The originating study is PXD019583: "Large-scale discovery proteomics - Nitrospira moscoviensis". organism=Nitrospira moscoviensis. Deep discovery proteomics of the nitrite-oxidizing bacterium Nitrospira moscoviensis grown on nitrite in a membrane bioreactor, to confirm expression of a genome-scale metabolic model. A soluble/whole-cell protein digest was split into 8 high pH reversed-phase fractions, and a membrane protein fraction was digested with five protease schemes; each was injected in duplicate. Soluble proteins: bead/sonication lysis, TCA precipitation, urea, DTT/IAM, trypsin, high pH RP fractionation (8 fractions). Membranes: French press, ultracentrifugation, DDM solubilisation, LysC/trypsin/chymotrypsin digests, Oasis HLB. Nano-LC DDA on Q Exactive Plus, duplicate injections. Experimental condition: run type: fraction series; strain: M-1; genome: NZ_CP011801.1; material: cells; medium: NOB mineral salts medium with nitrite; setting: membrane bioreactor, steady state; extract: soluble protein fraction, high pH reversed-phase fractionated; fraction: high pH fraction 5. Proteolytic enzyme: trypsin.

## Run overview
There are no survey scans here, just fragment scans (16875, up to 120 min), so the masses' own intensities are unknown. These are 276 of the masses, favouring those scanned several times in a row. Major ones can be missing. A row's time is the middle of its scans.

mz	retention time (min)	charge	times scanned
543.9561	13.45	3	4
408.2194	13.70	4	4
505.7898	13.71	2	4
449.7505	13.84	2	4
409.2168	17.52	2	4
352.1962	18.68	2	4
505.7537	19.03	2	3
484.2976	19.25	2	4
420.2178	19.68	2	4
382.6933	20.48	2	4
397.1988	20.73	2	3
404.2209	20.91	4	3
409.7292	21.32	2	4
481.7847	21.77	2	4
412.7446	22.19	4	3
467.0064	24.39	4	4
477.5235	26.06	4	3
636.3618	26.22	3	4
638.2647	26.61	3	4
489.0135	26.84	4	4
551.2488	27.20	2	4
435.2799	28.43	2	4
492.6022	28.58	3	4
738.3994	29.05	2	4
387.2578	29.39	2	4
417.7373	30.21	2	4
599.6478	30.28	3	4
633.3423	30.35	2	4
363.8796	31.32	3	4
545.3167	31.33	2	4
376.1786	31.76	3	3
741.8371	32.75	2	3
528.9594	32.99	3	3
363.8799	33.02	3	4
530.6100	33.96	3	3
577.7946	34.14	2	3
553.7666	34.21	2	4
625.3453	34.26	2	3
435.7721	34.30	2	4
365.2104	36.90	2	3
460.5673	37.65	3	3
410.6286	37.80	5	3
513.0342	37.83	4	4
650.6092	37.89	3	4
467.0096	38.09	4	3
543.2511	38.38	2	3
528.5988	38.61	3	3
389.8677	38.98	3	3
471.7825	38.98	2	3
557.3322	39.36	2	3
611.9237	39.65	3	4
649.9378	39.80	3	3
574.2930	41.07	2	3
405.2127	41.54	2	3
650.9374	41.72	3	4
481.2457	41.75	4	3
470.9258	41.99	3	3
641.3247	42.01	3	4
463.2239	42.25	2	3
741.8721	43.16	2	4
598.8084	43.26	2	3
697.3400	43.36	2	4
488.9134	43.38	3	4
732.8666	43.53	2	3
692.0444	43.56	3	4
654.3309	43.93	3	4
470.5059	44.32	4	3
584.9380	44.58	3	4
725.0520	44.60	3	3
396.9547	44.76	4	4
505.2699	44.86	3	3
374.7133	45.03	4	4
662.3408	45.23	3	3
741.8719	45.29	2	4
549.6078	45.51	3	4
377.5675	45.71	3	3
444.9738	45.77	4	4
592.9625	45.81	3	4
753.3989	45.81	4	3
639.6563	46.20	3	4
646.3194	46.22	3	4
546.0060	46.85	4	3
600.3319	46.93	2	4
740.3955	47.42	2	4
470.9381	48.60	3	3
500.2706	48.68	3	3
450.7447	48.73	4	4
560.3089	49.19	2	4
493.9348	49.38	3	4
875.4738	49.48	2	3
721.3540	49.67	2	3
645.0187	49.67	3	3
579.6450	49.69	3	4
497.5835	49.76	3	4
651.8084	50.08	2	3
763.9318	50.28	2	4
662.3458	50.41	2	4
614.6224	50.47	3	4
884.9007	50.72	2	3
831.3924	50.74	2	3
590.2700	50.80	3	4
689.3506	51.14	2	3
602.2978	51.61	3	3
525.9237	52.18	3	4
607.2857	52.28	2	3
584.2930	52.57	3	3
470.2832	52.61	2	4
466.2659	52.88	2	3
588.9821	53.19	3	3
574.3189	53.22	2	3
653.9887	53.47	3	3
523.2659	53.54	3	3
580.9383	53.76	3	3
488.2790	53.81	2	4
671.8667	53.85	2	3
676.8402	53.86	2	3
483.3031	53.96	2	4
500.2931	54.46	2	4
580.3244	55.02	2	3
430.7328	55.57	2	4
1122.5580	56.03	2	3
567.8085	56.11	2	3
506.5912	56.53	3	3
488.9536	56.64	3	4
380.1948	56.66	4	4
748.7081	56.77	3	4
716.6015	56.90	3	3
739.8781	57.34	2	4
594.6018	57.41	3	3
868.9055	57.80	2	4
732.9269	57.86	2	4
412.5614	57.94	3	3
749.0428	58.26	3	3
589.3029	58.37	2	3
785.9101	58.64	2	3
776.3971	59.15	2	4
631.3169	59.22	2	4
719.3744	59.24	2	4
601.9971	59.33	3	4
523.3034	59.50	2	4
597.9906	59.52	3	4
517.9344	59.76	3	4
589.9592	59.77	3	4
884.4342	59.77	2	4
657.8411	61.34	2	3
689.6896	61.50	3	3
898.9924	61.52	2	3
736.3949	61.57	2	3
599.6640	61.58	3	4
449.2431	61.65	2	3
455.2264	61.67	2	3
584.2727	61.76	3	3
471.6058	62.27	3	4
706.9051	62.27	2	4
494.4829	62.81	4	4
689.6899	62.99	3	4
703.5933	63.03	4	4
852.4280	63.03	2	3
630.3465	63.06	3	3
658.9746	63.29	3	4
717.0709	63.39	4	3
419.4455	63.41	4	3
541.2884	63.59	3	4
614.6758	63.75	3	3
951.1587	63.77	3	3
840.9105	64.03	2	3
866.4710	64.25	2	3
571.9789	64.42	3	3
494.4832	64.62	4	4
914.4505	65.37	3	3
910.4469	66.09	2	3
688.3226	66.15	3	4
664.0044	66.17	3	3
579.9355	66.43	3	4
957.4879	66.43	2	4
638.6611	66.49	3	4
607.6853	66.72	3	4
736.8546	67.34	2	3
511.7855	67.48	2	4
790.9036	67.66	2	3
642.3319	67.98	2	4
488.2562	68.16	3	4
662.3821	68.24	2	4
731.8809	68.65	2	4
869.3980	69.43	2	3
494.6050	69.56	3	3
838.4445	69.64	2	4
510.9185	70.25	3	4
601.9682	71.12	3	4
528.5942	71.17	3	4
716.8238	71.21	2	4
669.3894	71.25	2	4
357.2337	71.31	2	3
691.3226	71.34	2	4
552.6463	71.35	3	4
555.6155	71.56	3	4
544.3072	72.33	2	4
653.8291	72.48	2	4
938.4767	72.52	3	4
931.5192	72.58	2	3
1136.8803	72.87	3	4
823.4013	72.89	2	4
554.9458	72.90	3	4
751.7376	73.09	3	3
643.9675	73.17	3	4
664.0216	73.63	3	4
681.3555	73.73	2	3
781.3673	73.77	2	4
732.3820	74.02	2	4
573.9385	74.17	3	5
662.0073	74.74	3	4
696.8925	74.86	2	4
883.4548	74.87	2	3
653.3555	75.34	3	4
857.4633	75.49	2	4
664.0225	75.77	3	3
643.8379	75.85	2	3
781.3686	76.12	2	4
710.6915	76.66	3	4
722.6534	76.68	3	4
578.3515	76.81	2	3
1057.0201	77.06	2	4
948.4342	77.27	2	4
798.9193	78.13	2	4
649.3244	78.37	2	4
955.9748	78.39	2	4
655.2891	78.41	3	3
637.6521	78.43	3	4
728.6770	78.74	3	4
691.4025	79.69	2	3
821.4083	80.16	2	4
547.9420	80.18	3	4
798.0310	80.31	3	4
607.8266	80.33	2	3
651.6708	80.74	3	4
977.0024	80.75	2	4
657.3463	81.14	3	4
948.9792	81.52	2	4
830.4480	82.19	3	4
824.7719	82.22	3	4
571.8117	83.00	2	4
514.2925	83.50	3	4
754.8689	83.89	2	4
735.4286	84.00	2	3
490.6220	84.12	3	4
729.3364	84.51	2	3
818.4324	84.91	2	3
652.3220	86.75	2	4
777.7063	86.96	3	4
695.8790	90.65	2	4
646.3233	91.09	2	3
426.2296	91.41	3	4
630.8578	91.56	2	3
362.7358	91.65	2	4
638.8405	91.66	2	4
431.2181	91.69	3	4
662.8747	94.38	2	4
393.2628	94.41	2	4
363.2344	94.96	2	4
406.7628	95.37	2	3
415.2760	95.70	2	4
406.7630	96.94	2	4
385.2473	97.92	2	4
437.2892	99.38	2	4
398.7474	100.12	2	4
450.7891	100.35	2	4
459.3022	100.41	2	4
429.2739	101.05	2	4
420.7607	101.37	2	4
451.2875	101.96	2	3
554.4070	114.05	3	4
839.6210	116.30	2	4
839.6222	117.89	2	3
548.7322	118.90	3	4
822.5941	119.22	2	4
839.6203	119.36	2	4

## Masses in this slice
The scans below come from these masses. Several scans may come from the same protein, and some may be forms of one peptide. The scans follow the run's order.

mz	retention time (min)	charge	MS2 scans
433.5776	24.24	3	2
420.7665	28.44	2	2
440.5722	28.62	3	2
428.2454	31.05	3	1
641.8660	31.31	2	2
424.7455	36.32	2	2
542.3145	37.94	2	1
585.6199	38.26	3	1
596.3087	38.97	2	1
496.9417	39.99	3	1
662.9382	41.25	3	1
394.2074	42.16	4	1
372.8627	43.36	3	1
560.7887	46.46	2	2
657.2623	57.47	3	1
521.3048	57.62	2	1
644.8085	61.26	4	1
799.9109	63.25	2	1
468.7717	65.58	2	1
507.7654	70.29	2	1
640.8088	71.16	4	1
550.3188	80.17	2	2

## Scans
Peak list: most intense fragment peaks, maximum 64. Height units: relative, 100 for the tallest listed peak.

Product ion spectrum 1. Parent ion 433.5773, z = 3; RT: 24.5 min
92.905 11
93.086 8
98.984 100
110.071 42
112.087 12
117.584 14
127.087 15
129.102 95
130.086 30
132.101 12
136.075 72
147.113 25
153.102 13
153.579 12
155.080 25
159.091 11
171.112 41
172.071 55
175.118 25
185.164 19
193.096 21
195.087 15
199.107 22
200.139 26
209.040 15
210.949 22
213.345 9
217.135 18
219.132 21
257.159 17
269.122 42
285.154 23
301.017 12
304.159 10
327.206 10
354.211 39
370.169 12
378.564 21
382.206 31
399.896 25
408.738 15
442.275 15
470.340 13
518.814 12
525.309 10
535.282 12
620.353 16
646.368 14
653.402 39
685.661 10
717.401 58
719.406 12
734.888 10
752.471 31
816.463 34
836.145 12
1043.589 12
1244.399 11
Peptide candidates:
1. TPGNIVAVRPM(ox)K - near certain
Protein: Cell shape-determining protein MreB (mreB, A0A0K2G8L5)
Identified fragments:
mz,ion
112.087,immonium R-NH3
129.102,y(1)-H2O+
130.086,y(1)-NH3+
147.113,y(1)+
171.112,a(2)+
199.107,b(2)+
370.169,b(4)+
399.896,y(11)+++
408.738,y(7)++
646.368,y(5)+
653.402,y(6)-CH4SO+
717.401,y(6)+
752.471,y(7)-CH4SO+
816.463,y(7)+
1043.589,y(9)+

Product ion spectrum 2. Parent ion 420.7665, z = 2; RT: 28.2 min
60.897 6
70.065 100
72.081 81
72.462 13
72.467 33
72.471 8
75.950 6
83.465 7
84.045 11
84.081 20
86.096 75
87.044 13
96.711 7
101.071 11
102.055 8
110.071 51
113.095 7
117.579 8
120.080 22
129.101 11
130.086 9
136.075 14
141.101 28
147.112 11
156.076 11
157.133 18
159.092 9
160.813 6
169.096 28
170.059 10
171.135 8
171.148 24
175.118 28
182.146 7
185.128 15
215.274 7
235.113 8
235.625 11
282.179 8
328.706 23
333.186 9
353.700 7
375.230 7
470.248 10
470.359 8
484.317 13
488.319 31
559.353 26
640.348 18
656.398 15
Peptide candidates:
1. LAPALVTR - near certain
Protein: DNA repair protein RecO (recO, A0A0K2GFT7)
Identified fragments:
mz,ion
70.065,immonium P
72.081,immonium V
86.096,immonium L/I
141.101,internal AP-CO
157.133,a(2)+
169.096,internal AP
175.118,y(1)+
185.128,b(2)+
282.179,b(3)+
328.706,y(6)++
375.230,y(3)+
488.319,y(4)+
559.353,y(5)+
656.398,y(6)+

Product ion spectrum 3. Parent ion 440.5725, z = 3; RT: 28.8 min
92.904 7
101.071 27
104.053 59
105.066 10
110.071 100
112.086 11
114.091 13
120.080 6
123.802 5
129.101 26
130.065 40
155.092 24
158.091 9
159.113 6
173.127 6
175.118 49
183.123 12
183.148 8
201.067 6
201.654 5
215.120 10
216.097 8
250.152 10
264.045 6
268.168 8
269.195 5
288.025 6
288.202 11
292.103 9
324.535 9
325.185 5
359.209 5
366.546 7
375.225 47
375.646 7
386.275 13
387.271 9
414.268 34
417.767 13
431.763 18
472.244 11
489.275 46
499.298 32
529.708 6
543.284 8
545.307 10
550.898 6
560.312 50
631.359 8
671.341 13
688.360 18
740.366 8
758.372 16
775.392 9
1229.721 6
Peptide candidates:
1. KVSVMSQANSLR - near certain
Protein: Cell shape-determining protein MreB (mreB, A0A0K2G8L5)
Identified fragments:
mz,ion
101.071,immonium Q
104.053,immonium M
112.086,immonium R-NH3
158.091,y(1)-NH3+
175.118,y(1)+
288.202,y(2)+
375.225,y(3)+
386.275,a(4)+
414.268,b(4)+
472.244,y(4)-NH3+
489.275,y(4)+
543.284,y(5)-NH3+
545.307,b(5)+
560.312,y(5)+
671.341,y(6)-NH3+
688.360,y(6)+
758.372,y(7)-NH3+
775.392,y(7)+

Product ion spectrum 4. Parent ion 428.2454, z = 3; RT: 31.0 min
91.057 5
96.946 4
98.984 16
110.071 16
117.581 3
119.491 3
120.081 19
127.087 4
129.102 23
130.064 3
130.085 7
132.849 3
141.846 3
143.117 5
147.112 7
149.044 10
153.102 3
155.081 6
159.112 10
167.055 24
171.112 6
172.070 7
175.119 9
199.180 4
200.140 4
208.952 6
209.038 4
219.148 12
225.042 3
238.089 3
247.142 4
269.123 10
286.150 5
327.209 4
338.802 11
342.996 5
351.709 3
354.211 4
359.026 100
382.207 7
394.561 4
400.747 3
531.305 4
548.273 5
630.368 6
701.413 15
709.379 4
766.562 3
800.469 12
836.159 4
Against scan 1, this peptide measures about 16.00 Da lighter. Recurring here: that scan's y(1)+. Moved by the same mass, divided by the ion's charge: scan 1's y(5)+ to 630.368, y(6)+ to 701.413, y(7)+ to 800.469, y(7)++ to 400.747.
Peptide candidates:
1. TPGNIVAVRPMK - very likely
Protein: Cell shape-determining protein MreB (mreB, A0A0K2G8L5)
Identified fragments:
mz,ion
129.102,y(1)-H2O+
130.085,y(1)-NH3+
147.112,y(1)+
171.112,a(2)+
400.747,y(7)++
531.305,y(4)+
630.368,y(5)+
701.413,y(6)+
800.469,y(7)+

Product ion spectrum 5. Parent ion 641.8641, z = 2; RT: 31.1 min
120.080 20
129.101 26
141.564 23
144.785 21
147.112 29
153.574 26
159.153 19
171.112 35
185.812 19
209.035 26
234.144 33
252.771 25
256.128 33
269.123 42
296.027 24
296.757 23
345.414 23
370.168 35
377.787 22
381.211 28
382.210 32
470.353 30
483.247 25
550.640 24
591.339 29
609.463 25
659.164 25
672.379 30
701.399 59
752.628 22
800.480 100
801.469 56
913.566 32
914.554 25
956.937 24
Same neutral mass as scan 4, at another charge and at about the same time. Recurring here: scan 4's y(1)+, y(6)+ and y(7)+.
Peptide candidates:
1. TPGNIVAVRPMK - near certain
Protein: Cell shape-determining protein MreB (mreB, A0A0K2G8L5)
Identified fragments:
mz,ion
129.101,y(1)-H2O+
147.112,y(1)+
171.112,a(2)+
256.128,b(3)+
269.123,internal PGN
370.168,b(4)+
483.247,b(5)+
591.339,y(11)++
701.399,y(6)+
800.480,y(7)+
913.566,y(8)+

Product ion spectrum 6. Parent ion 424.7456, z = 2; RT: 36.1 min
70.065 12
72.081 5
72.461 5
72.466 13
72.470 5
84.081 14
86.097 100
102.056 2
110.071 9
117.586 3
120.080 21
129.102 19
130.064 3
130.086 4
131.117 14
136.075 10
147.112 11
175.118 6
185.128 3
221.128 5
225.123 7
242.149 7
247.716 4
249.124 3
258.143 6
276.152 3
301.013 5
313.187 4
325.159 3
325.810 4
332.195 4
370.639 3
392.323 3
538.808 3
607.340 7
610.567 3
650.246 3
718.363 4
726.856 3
Peptide candidates:
1. LQALFEK - very likely
Protein: Uncharacterized protein (NITMOv2_1108, A0A0K2G9K5)
Identified fragments:
mz,ion
84.081,immonium K-NH3
86.097,immonium L/I
120.080,immonium F
129.102,y(1)-H2O+
130.086,y(1)-NH3+
147.112,y(1)+
185.128,internal AL
225.123,b(2)-NH3+
242.149,b(2)+
258.143,y(2)-H2O+
276.152,y(2)+
313.187,b(3)+
332.195,internal ALF
607.340,y(5)+
718.363,y(6)-NH3+

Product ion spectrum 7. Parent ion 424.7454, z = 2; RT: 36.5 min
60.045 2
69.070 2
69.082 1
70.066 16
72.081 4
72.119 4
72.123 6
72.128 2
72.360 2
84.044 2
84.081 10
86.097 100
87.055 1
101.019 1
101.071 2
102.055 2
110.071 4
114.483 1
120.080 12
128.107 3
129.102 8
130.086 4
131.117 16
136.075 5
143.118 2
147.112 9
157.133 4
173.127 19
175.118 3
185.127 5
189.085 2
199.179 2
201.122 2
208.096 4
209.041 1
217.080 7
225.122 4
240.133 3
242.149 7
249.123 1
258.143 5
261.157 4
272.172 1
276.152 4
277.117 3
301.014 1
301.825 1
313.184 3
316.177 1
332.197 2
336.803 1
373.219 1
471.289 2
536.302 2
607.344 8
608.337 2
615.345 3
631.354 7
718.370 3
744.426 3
Same precursor as scan 6 and at about the same time. Shared peaks include that scan's b(2)+, b(3)+, y(1)+, y(2)+ and y(5)+.
Peptide candidates:
1. LQALFEK - very likely
Protein: Uncharacterized protein (NITMOv2_1108, A0A0K2G9K5)
Identified fragments:
mz,ion
84.044,immonium E-H2O
84.081,immonium K-NH3
86.097,immonium L/I
101.071,immonium Q
102.055,immonium E
120.080,immonium F
129.102,y(1)-H2O+
130.086,y(1)-NH3+
147.112,y(1)+
157.133,internal AL-CO
185.127,internal AL
225.122,b(2)-NH3+
242.149,b(2)+
249.123,internal FE-CO
258.143,y(2)-H2O+
261.157,internal LF
276.152,y(2)+
277.117,internal FE
313.184,b(3)+
332.197,internal ALF
536.302,y(4)+
607.344,y(5)+
718.370,y(6)-NH3+

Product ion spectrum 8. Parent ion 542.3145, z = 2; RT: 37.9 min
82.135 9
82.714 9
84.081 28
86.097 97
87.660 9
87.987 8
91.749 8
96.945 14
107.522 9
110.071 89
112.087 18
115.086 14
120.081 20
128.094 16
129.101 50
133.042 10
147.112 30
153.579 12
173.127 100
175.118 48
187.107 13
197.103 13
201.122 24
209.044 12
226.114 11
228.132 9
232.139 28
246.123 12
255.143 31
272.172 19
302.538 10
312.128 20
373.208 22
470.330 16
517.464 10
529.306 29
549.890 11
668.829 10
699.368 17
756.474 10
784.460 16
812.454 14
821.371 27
Peptide candidates:
1. GRDLISGIPR - very likely
Protein: Cell shape-determining protein MreB (mreB, A0A0K2G8L5)
Identified fragments:
mz,ion
86.097,immonium L/I
112.087,immonium R-NH3
175.118,y(1)+
197.103,b(2)-NH3+
255.143,y(2)-NH3+
272.172,y(2)+
312.128,b(3)-NH3+
529.306,y(5)+
699.368,b(7)+
784.460,a(8)+
812.454,b(8)+

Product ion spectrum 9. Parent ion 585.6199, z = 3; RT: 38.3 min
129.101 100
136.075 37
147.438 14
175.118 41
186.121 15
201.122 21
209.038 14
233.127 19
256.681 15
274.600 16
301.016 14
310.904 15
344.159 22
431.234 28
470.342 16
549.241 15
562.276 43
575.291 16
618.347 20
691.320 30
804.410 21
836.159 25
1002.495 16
Peptide candidates:
1. TKPTYVGGM(ox)LEMANAR - very likely
Protein: Tetracenomycin polyketide synthesis 8-O-methyl transferase TcmO (tcmO, A0A0K2GC41)
Identified fragments:
mz,ion
136.075,immonium Y
175.118,y(1)+
431.234,y(4)+
562.276,y(5)+
691.320,y(6)+
804.410,b(8)+

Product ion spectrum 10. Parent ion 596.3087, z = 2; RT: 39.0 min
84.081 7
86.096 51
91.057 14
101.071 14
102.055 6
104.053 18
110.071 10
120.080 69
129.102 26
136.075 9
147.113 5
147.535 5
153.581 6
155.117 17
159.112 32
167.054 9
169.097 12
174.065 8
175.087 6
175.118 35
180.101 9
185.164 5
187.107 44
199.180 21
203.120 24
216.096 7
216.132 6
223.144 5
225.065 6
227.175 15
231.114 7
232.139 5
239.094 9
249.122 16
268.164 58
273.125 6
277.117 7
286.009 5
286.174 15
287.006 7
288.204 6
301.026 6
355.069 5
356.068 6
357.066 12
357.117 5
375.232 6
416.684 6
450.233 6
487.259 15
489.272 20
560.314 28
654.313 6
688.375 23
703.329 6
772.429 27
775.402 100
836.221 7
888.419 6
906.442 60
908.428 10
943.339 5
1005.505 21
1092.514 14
Compared with scan 3, the neutral mass is about 128.09 Da lighter. Shared peaks include scan 3's y(1)+, y(2)+, y(3)+, y(4)+, y(5)+, y(6)+ and y(7)+. Shifted by that mass: scan 3's b(4)+ to 286.174 (b(3)+ here).
Peptide candidates:
1. VSVMSQANSLR - near certain
Protein: Cell shape-determining protein MreB (mreB, A0A0K2G8L5)
Identified fragments:
mz,ion
86.096,immonium L/I
101.071,immonium Q
104.053,immonium M
159.112,a(2)+
169.097,b(2)-H2O+
175.118,y(1)+
187.107,b(2)+
203.120,internal VM-CO
216.096,internal SQ
231.114,internal VM
268.164,b(3)-H2O+
286.174,b(3)+
288.204,y(2)+
375.232,y(3)+
489.272,y(4)+
560.314,y(5)+
688.375,y(6)+
775.402,y(7)+
906.442,y(8)+
1005.505,y(9)+

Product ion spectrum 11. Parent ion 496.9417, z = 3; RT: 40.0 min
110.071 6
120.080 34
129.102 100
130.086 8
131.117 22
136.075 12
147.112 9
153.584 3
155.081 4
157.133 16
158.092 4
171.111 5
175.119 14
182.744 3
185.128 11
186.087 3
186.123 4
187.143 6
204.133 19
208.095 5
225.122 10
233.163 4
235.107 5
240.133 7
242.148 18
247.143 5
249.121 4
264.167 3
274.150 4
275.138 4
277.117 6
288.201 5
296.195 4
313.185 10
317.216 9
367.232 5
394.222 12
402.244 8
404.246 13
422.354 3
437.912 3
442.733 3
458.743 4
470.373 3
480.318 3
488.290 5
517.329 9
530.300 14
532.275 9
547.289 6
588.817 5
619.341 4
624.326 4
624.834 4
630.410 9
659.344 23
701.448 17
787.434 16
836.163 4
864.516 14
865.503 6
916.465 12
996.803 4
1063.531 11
Relative to scan 6, the neutral mass is about 640.33 Da heavier. Recurring here: scan 6's b(2)+ and b(3)+. Shifted by that mass: that scan's y(1)+ to 787.434 (y(7)+ here).
Peptide candidates:
1. LQALFEKEQAGVR - near certain
Protein: Uncharacterized protein (NITMOv2_1108, A0A0K2G9K5)
Identified fragments:
mz,ion
120.080,immonium F
158.092,y(1)-NH3+
175.119,y(1)+
225.122,b(2)-NH3+
242.148,b(2)+
313.185,b(3)+
394.222,y(7)++
402.244,y(4)+
458.743,y(8)++
530.300,y(5)+
532.275,y(9)++
588.817,y(10)++
659.344,y(6)+
787.434,y(7)+
Apparently also in the isolation window: KYAILSLGK [z=2] - y(1)+ 147.112, y(2)+ 204.133, y(3)+ 317.216, y(4)+ 404.246, y(5)+ 517.329, y(6)+ 630.410, y(7)+ 701.448, y(8)+ 864.516

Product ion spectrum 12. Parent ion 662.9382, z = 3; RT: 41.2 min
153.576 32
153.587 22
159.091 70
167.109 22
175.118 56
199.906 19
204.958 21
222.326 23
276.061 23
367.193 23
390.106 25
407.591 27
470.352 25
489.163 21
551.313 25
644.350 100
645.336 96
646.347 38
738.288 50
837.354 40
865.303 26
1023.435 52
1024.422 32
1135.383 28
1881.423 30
Peptide candidates:
1. C(cam)KGC(cam)AQC(cam)VWVC(cam)DNMAK - very likely
Protein: 2-oxoglutarate:ferredoxin oxidoreductase, epsilon subunit (forE, A0A0K2G817)
Identified fragments:
mz,ion
159.091,immonium W
390.106,internal C(cam)DN
489.163,b(4)-NH3+
738.288,y(6)+
837.354,y(7)+
865.303,b(7)+
1023.435,y(8)+

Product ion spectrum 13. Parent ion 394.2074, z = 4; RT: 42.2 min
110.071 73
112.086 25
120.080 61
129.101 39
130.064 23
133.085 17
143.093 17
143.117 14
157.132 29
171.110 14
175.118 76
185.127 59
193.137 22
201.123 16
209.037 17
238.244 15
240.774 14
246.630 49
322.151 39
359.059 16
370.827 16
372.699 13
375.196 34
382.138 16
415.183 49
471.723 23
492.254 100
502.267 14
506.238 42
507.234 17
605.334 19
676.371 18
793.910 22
Peptide candidates:
1. KYNLLIGEHMAER - near certain
Protein: Cell shape-determining protein MreB (mreB, A0A0K2G8L5)
Identified fragments:
mz,ion
110.071,immonium H
112.086,immonium R-NH3
175.118,y(1)+
322.151,y(5)++
375.196,y(3)+
415.183,y(7)++
471.723,y(8)++
502.267,b(4)-NH3+
506.238,y(4)+

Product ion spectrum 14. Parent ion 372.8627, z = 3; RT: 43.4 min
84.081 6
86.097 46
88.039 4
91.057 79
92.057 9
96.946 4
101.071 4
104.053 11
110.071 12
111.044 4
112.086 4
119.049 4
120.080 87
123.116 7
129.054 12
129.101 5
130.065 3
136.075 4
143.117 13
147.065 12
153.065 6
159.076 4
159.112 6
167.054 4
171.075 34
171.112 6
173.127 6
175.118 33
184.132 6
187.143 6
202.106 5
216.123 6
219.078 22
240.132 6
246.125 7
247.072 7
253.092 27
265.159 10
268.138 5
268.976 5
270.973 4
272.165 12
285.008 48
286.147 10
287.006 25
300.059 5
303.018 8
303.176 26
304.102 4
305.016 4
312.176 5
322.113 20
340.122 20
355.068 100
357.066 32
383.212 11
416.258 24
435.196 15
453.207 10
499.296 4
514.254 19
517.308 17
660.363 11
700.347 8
Peptide candidates:
1. DHSIFTLQR - near certain
Protein: Putative Imidazolonepropionase (NITMOv2_1037, A0A0K2G946)
Identified fragments:
mz,ion
86.097,immonium L/I
88.039,a(1)+
101.071,immonium Q
110.071,immonium H
112.086,immonium R-NH3
120.080,immonium F
175.118,y(1)+
253.092,b(2)+
286.147,y(2)-NH3+
303.176,y(2)+
322.113,b(3)-H2O+
340.122,b(3)+
416.258,y(3)+
435.196,b(4)-H2O+
453.207,b(4)+
499.296,y(4)-H2O+
517.308,y(4)+

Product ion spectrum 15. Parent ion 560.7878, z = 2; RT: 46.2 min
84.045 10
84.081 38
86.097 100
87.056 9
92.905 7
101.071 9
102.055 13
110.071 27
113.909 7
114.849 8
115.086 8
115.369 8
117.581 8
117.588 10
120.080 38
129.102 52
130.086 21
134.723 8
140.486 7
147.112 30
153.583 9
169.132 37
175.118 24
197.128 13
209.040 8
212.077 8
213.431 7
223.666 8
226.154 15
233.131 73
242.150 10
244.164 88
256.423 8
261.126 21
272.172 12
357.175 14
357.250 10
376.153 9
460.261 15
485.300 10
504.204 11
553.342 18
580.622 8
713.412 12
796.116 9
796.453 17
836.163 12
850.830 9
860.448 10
Peptide candidates:
1. M(ox)IM(ox)IDQLPK - near certain
Protein: 2-oxoglutarate:ferredoxin oxidoreductase, epsilon subunit (forE, A0A0K2G817)
Identified fragments:
mz,ion
84.045,immonium Q-NH3
84.081,immonium K-NH3
86.097,immonium L/I
101.071,immonium Q
129.102,y(1)-H2O+
130.086,y(1)-NH3+
147.112,y(1)+
197.128,b(2)-CH4SO+
226.154,y(2)-H2O+
233.131,a(2)+
242.150,internal QL
244.164,y(2)+
261.126,b(2)+
357.175,internal IDQ
357.250,y(3)+
376.153,internal M(ox)ID
485.300,y(4)+
713.412,y(6)+
796.453,y(7)-CH4SO+
860.448,y(7)+

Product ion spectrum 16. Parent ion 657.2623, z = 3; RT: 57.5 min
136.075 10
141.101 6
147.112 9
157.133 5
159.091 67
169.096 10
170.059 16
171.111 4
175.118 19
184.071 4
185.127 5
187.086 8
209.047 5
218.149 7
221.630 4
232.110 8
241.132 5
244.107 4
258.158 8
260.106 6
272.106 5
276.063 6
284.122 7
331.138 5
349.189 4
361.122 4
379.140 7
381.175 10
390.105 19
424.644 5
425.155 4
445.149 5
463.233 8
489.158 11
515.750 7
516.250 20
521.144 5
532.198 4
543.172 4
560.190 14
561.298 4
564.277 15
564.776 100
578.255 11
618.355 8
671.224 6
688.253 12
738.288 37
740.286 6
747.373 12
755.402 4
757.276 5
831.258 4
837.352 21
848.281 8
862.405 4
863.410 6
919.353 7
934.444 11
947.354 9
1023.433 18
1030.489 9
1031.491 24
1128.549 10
Compared with scan 12, the neutral mass is about 17.03 Da lighter. Shared peaks include scan 12's y(6)+, y(7)+ and y(8)+. Moved by the same mass: that scan's b(7)+ to 848.281.
Peptide candidates:
1. C(pyrocam)KGC(cam)AQC(cam)VWVC(cam)DNMAK - likely
Protein: 2-oxoglutarate:ferredoxin oxidoreductase, epsilon subunit (forE, A0A0K2G817), if the peptide is right
Identified fragments:
mz,ion
147.112,y(1)+
159.091,immonium W
218.149,y(2)+
244.107,a(2)+
272.106,b(2)+
349.189,y(3)+
390.105,internal C(cam)DN
424.644,b(7)++
463.233,y(4)+
489.158,b(4)+
521.144,internal C(cam)DNM
532.198,a(5)+
543.172,b(5)-NH3+
560.190,b(5)+
578.255,y(5)+
671.224,b(6)-NH3+
688.253,b(6)+
738.288,y(6)+
831.258,b(7)-NH3+
837.352,y(7)+
848.281,b(7)+
919.353,a(8)+
947.354,b(8)+
1023.433,y(8)+

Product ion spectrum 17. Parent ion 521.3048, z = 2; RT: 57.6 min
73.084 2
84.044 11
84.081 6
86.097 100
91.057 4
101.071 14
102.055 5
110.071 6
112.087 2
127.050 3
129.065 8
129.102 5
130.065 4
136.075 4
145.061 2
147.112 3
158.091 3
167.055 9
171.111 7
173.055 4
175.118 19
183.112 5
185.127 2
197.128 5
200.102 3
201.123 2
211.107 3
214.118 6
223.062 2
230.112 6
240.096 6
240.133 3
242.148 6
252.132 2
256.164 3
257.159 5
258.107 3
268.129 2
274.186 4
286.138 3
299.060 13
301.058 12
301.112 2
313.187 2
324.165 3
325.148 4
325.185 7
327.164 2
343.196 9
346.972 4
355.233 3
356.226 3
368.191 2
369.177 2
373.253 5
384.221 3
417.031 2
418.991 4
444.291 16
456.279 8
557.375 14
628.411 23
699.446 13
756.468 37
Peptide candidates:
1. GDLGAALAVVR - near certain
Protein: (Glutamate-ammonia-ligase) adenylyltransferase, subunit B (glnEb, A0A0K2G9U0)
Identified fragments:
mz,ion
86.097,immonium L/I
101.071,internal GA-CO
112.087,immonium R-NH3
129.065,internal GA
145.061,a(2)+
158.091,y(1)-NH3+
171.111,internal LG
173.055,b(2)+
175.118,y(1)+
185.127,internal AL
200.102,internal GAA
242.148,internal LGA
256.164,internal AAL
257.159,y(2)-NH3+
268.129,b(3)-H2O+
274.186,y(2)+
286.138,b(3)+
313.187,internal LGAA
325.148,b(4)-H2O+
355.233,internal ALAV
356.226,y(3)-NH3+
373.253,y(3)+
444.291,y(4)+
557.375,y(5)+
628.411,y(6)+
699.446,y(7)+
756.468,y(8)+

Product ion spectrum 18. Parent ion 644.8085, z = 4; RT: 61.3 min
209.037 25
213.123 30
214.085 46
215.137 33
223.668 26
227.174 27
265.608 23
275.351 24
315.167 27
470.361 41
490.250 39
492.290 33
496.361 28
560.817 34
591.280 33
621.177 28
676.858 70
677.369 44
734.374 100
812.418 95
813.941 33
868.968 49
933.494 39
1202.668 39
Peptide candidates:
1. ADFM(ox)ETELGVDTMHNRPILNTR - very likely
Protein: Pup deamidase/depupylase (dop, A0A0K2G8D5)
Identified fragments:
mz,ion
227.174,internal IL
492.290,y(8)++
560.817,y(9)++
676.858,y(11)++
734.374,y(12)++
812.418,y(14)++
868.968,y(15)++
933.494,y(16)++

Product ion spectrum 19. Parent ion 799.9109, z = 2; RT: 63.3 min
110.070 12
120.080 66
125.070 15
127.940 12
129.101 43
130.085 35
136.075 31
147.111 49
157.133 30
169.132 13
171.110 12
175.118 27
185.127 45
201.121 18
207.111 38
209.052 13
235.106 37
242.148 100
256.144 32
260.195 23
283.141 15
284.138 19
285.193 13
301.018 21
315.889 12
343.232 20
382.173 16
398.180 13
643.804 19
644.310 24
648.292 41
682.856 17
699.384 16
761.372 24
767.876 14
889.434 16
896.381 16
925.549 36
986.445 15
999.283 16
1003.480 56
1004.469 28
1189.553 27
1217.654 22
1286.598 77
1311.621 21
Peptide candidates:
1. SFFYEPDRSPILK - very likely
Protein: (Glutamate-ammonia-ligase) adenylyltransferase, subunit B (glnEb, A0A0K2G9U0)
Identified fragments:
mz,ion
120.080,immonium F
129.101,y(1)-H2O+
130.085,y(1)-NH3+
136.075,immonium Y
147.111,y(1)+
207.111,a(2)+
235.106,b(2)+
260.195,y(2)+
382.173,b(3)+
682.856,y(11)++
925.549,y(8)+
1217.654,y(10)+
Apparently also in the isolation window: ALGAPWNQLSEQER [z=2] - y(1)+ 175.118, b(2)+ 185.127, b(3)+ 242.148, y(5)+ 648.292, y(6)+ 761.372, y(7)+ 889.434, y(9)+ 1189.553, y(10)+ 1286.598

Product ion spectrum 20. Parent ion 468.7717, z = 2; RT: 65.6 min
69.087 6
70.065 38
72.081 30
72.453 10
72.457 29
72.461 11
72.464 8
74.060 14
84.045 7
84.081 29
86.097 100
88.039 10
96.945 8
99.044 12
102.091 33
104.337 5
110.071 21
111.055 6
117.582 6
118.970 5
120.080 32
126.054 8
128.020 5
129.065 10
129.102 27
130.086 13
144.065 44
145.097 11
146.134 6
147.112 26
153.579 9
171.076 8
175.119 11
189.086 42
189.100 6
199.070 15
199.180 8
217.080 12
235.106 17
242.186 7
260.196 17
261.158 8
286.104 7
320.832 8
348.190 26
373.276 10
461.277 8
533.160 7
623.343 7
Peptide candidates:
1. DTSFLILK - very likely
Protein: Uncharacterized protein (NITMOv2_1363, A0A0K2G9Z0)
Identified fragments:
mz,ion
74.060,immonium T
84.081,immonium K-NH3
86.097,immonium L/I
88.039,a(1)+
120.080,immonium F
129.102,y(1)-H2O+
130.086,y(1)-NH3+
147.112,y(1)+
189.086,a(2)+
199.070,b(2)-H2O+
217.080,b(2)+
242.186,y(2)-H2O+
260.196,y(2)+
286.104,b(3)-H2O+
348.190,internal SFL
373.276,y(3)+
461.277,internal SFLI

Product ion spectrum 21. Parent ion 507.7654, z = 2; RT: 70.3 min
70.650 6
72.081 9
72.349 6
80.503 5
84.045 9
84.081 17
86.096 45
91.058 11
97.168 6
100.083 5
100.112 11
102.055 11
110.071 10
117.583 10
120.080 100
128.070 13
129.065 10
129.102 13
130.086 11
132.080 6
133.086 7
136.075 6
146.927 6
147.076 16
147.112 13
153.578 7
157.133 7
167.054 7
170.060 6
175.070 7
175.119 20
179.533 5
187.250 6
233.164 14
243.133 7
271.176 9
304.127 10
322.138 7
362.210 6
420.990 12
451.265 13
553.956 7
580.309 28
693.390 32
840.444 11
Peptide candidates:
1. SSFLEYLR - near certain
Protein: (Glutamate-ammonia-ligase) adenylyltransferase, subunit B (glnEb, A0A0K2G9U0)
Identified fragments:
mz,ion
84.045,immonium E-H2O
86.096,immonium L/I
102.055,immonium E
120.080,immonium F
136.075,immonium Y
147.076,a(2)+
175.070,b(2)+
175.119,y(1)+
243.133,internal LE
271.176,y(2)-NH3+
304.127,b(3)-H2O+
322.138,b(3)+
451.265,y(3)+
580.309,y(4)+
693.390,y(5)+

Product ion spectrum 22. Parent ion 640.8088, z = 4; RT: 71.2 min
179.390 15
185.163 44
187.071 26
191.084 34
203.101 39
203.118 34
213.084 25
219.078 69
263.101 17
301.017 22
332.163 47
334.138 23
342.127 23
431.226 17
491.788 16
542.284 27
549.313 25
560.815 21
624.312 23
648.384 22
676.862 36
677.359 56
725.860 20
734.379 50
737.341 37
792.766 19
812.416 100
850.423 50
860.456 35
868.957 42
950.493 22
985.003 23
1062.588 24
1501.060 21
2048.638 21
Relative to scan 18, this peptide measures about 16.00 Da lighter. Recurring here: scan 18's y(9)++, y(11)++, y(12)++, y(14)++ and y(15)++.
Peptide candidates:
1. ADFMETELGVDTMHNRPILNTR - very likely
Protein: Pup deamidase/depupylase (dop, A0A0K2G8D5)
Identified fragments:
mz,ion
187.071,b(2)+
334.138,b(3)+
560.815,y(9)++
676.862,y(11)++
677.359,y(11)++ 13C
725.860,y(12)-NH3++
734.379,y(12)++
812.416,y(14)++
860.456,y(15)-NH3++
868.957,y(15)++

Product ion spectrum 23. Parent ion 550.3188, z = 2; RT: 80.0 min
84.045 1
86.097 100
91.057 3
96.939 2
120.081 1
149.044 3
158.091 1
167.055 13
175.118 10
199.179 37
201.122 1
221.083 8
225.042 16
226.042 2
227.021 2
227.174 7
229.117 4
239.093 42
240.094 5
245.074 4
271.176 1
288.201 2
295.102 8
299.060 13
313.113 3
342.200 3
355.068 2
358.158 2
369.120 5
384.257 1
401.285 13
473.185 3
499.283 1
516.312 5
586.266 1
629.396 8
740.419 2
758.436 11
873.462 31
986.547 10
Peptide candidates:
1. ILDELDLLR - near certain
Protein: Cell shape-determining protein MreB (mreB, A0A0K2G8L5)
Identified fragments:
mz,ion
84.045,immonium E-H2O
86.097,immonium L/I
158.091,y(1)-NH3+
175.118,y(1)+
199.179,a(2)+
201.122,internal LD-CO
227.174,b(2)+
229.117,internal LD
245.074,internal DE
271.176,y(2)-NH3+
288.201,y(2)+
342.200,b(3)+
358.158,internal LDE
384.257,y(3)-NH3+
401.285,y(3)+
473.185,internal DELD
499.283,y(4)-NH3+
516.312,y(4)+
629.396,y(5)+
740.419,y(6)-H2O+
758.436,y(6)+
873.462,y(7)+
986.547,y(8)+

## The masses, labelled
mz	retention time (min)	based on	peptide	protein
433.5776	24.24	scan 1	TPGNIVAVRPM(ox)K	mreB
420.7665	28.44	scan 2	LAPALVTR	recO
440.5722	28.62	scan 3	KVSVMSQANSLR	mreB
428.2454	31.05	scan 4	TPGNIVAVRPMK	mreB
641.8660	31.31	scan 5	TPGNIVAVRPMK	mreB
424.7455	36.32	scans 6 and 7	LQALFEK	Uncharacterized protein (A0A0K2G9K5)
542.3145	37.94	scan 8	GRDLISGIPR	mreB
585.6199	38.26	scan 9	TKPTYVGGM(ox)LEMANAR	tcmO
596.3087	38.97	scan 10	VSVMSQANSLR	mreB
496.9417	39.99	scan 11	LQALFEKEQAGVR	Uncharacterized protein (A0A0K2G9K5)
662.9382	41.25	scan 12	C(cam)KGC(cam)AQC(cam)VWVC(cam)DNMAK	forE
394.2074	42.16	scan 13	KYNLLIGEHMAER	mreB
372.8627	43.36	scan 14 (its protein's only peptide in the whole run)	DHSIFTLQR	Putative Imidazolonepropionase (A0A0K2G946) (rests on one peptide)
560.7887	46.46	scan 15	M(ox)IM(ox)IDQLPK	forE
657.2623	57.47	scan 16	C(pyrocam)KGC(cam)AQC(cam)VWVC(cam)DNMAK (uncertain)	forE, if the peptide is right
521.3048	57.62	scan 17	GDLGAALAVVR	glnEb
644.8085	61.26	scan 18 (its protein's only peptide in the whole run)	ADFM(ox)ETELGVDTMHNRPILNTR	dop (rests on one peptide)
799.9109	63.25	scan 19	SFFYEPDRSPILK	glnEb
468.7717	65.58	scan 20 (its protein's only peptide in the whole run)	DTSFLILK	Uncharacterized protein (A0A0K2G9Z0) (rests on one peptide)
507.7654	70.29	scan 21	SSFLEYLR	glnEb
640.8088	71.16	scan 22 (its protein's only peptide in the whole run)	ADFMETELGVDTMHNRPILNTR	dop (rests on one peptide)
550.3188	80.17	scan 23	ILDELDLLR	mreB

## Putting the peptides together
- Scans 1, 3, 4, 5, 8, 10, 13 and 23: 6 peptides of Cell shape-determining protein MreB (mreB, A0A0K2G8L5). These scans cover residues 64-75, 202-214, 235-244 and 329-349 of its 349 residues.
- Scans 6, 7 and 11: 2 peptides of Uncharacterized protein (NITMOv2_1108, A0A0K2G9K5). These scans cover residues 117-129 of its 138 residues.
- Scans 12 and 15: 2 peptides of 2-oxoglutarate:ferredoxin oxidoreductase, epsilon subunit (forE, A0A0K2G817). These scans cover residues 54-69 and 75-83 of its 107 residues. Scan 16 may belong here too.
- Scans 17, 19 and 21: 3 peptides of (Glutamate-ammonia-ligase) adenylyltransferase, subunit B (glnEb, A0A0K2G9U0). These scans cover residues 105-112, 395-405 and 552-564 of its 574 residues.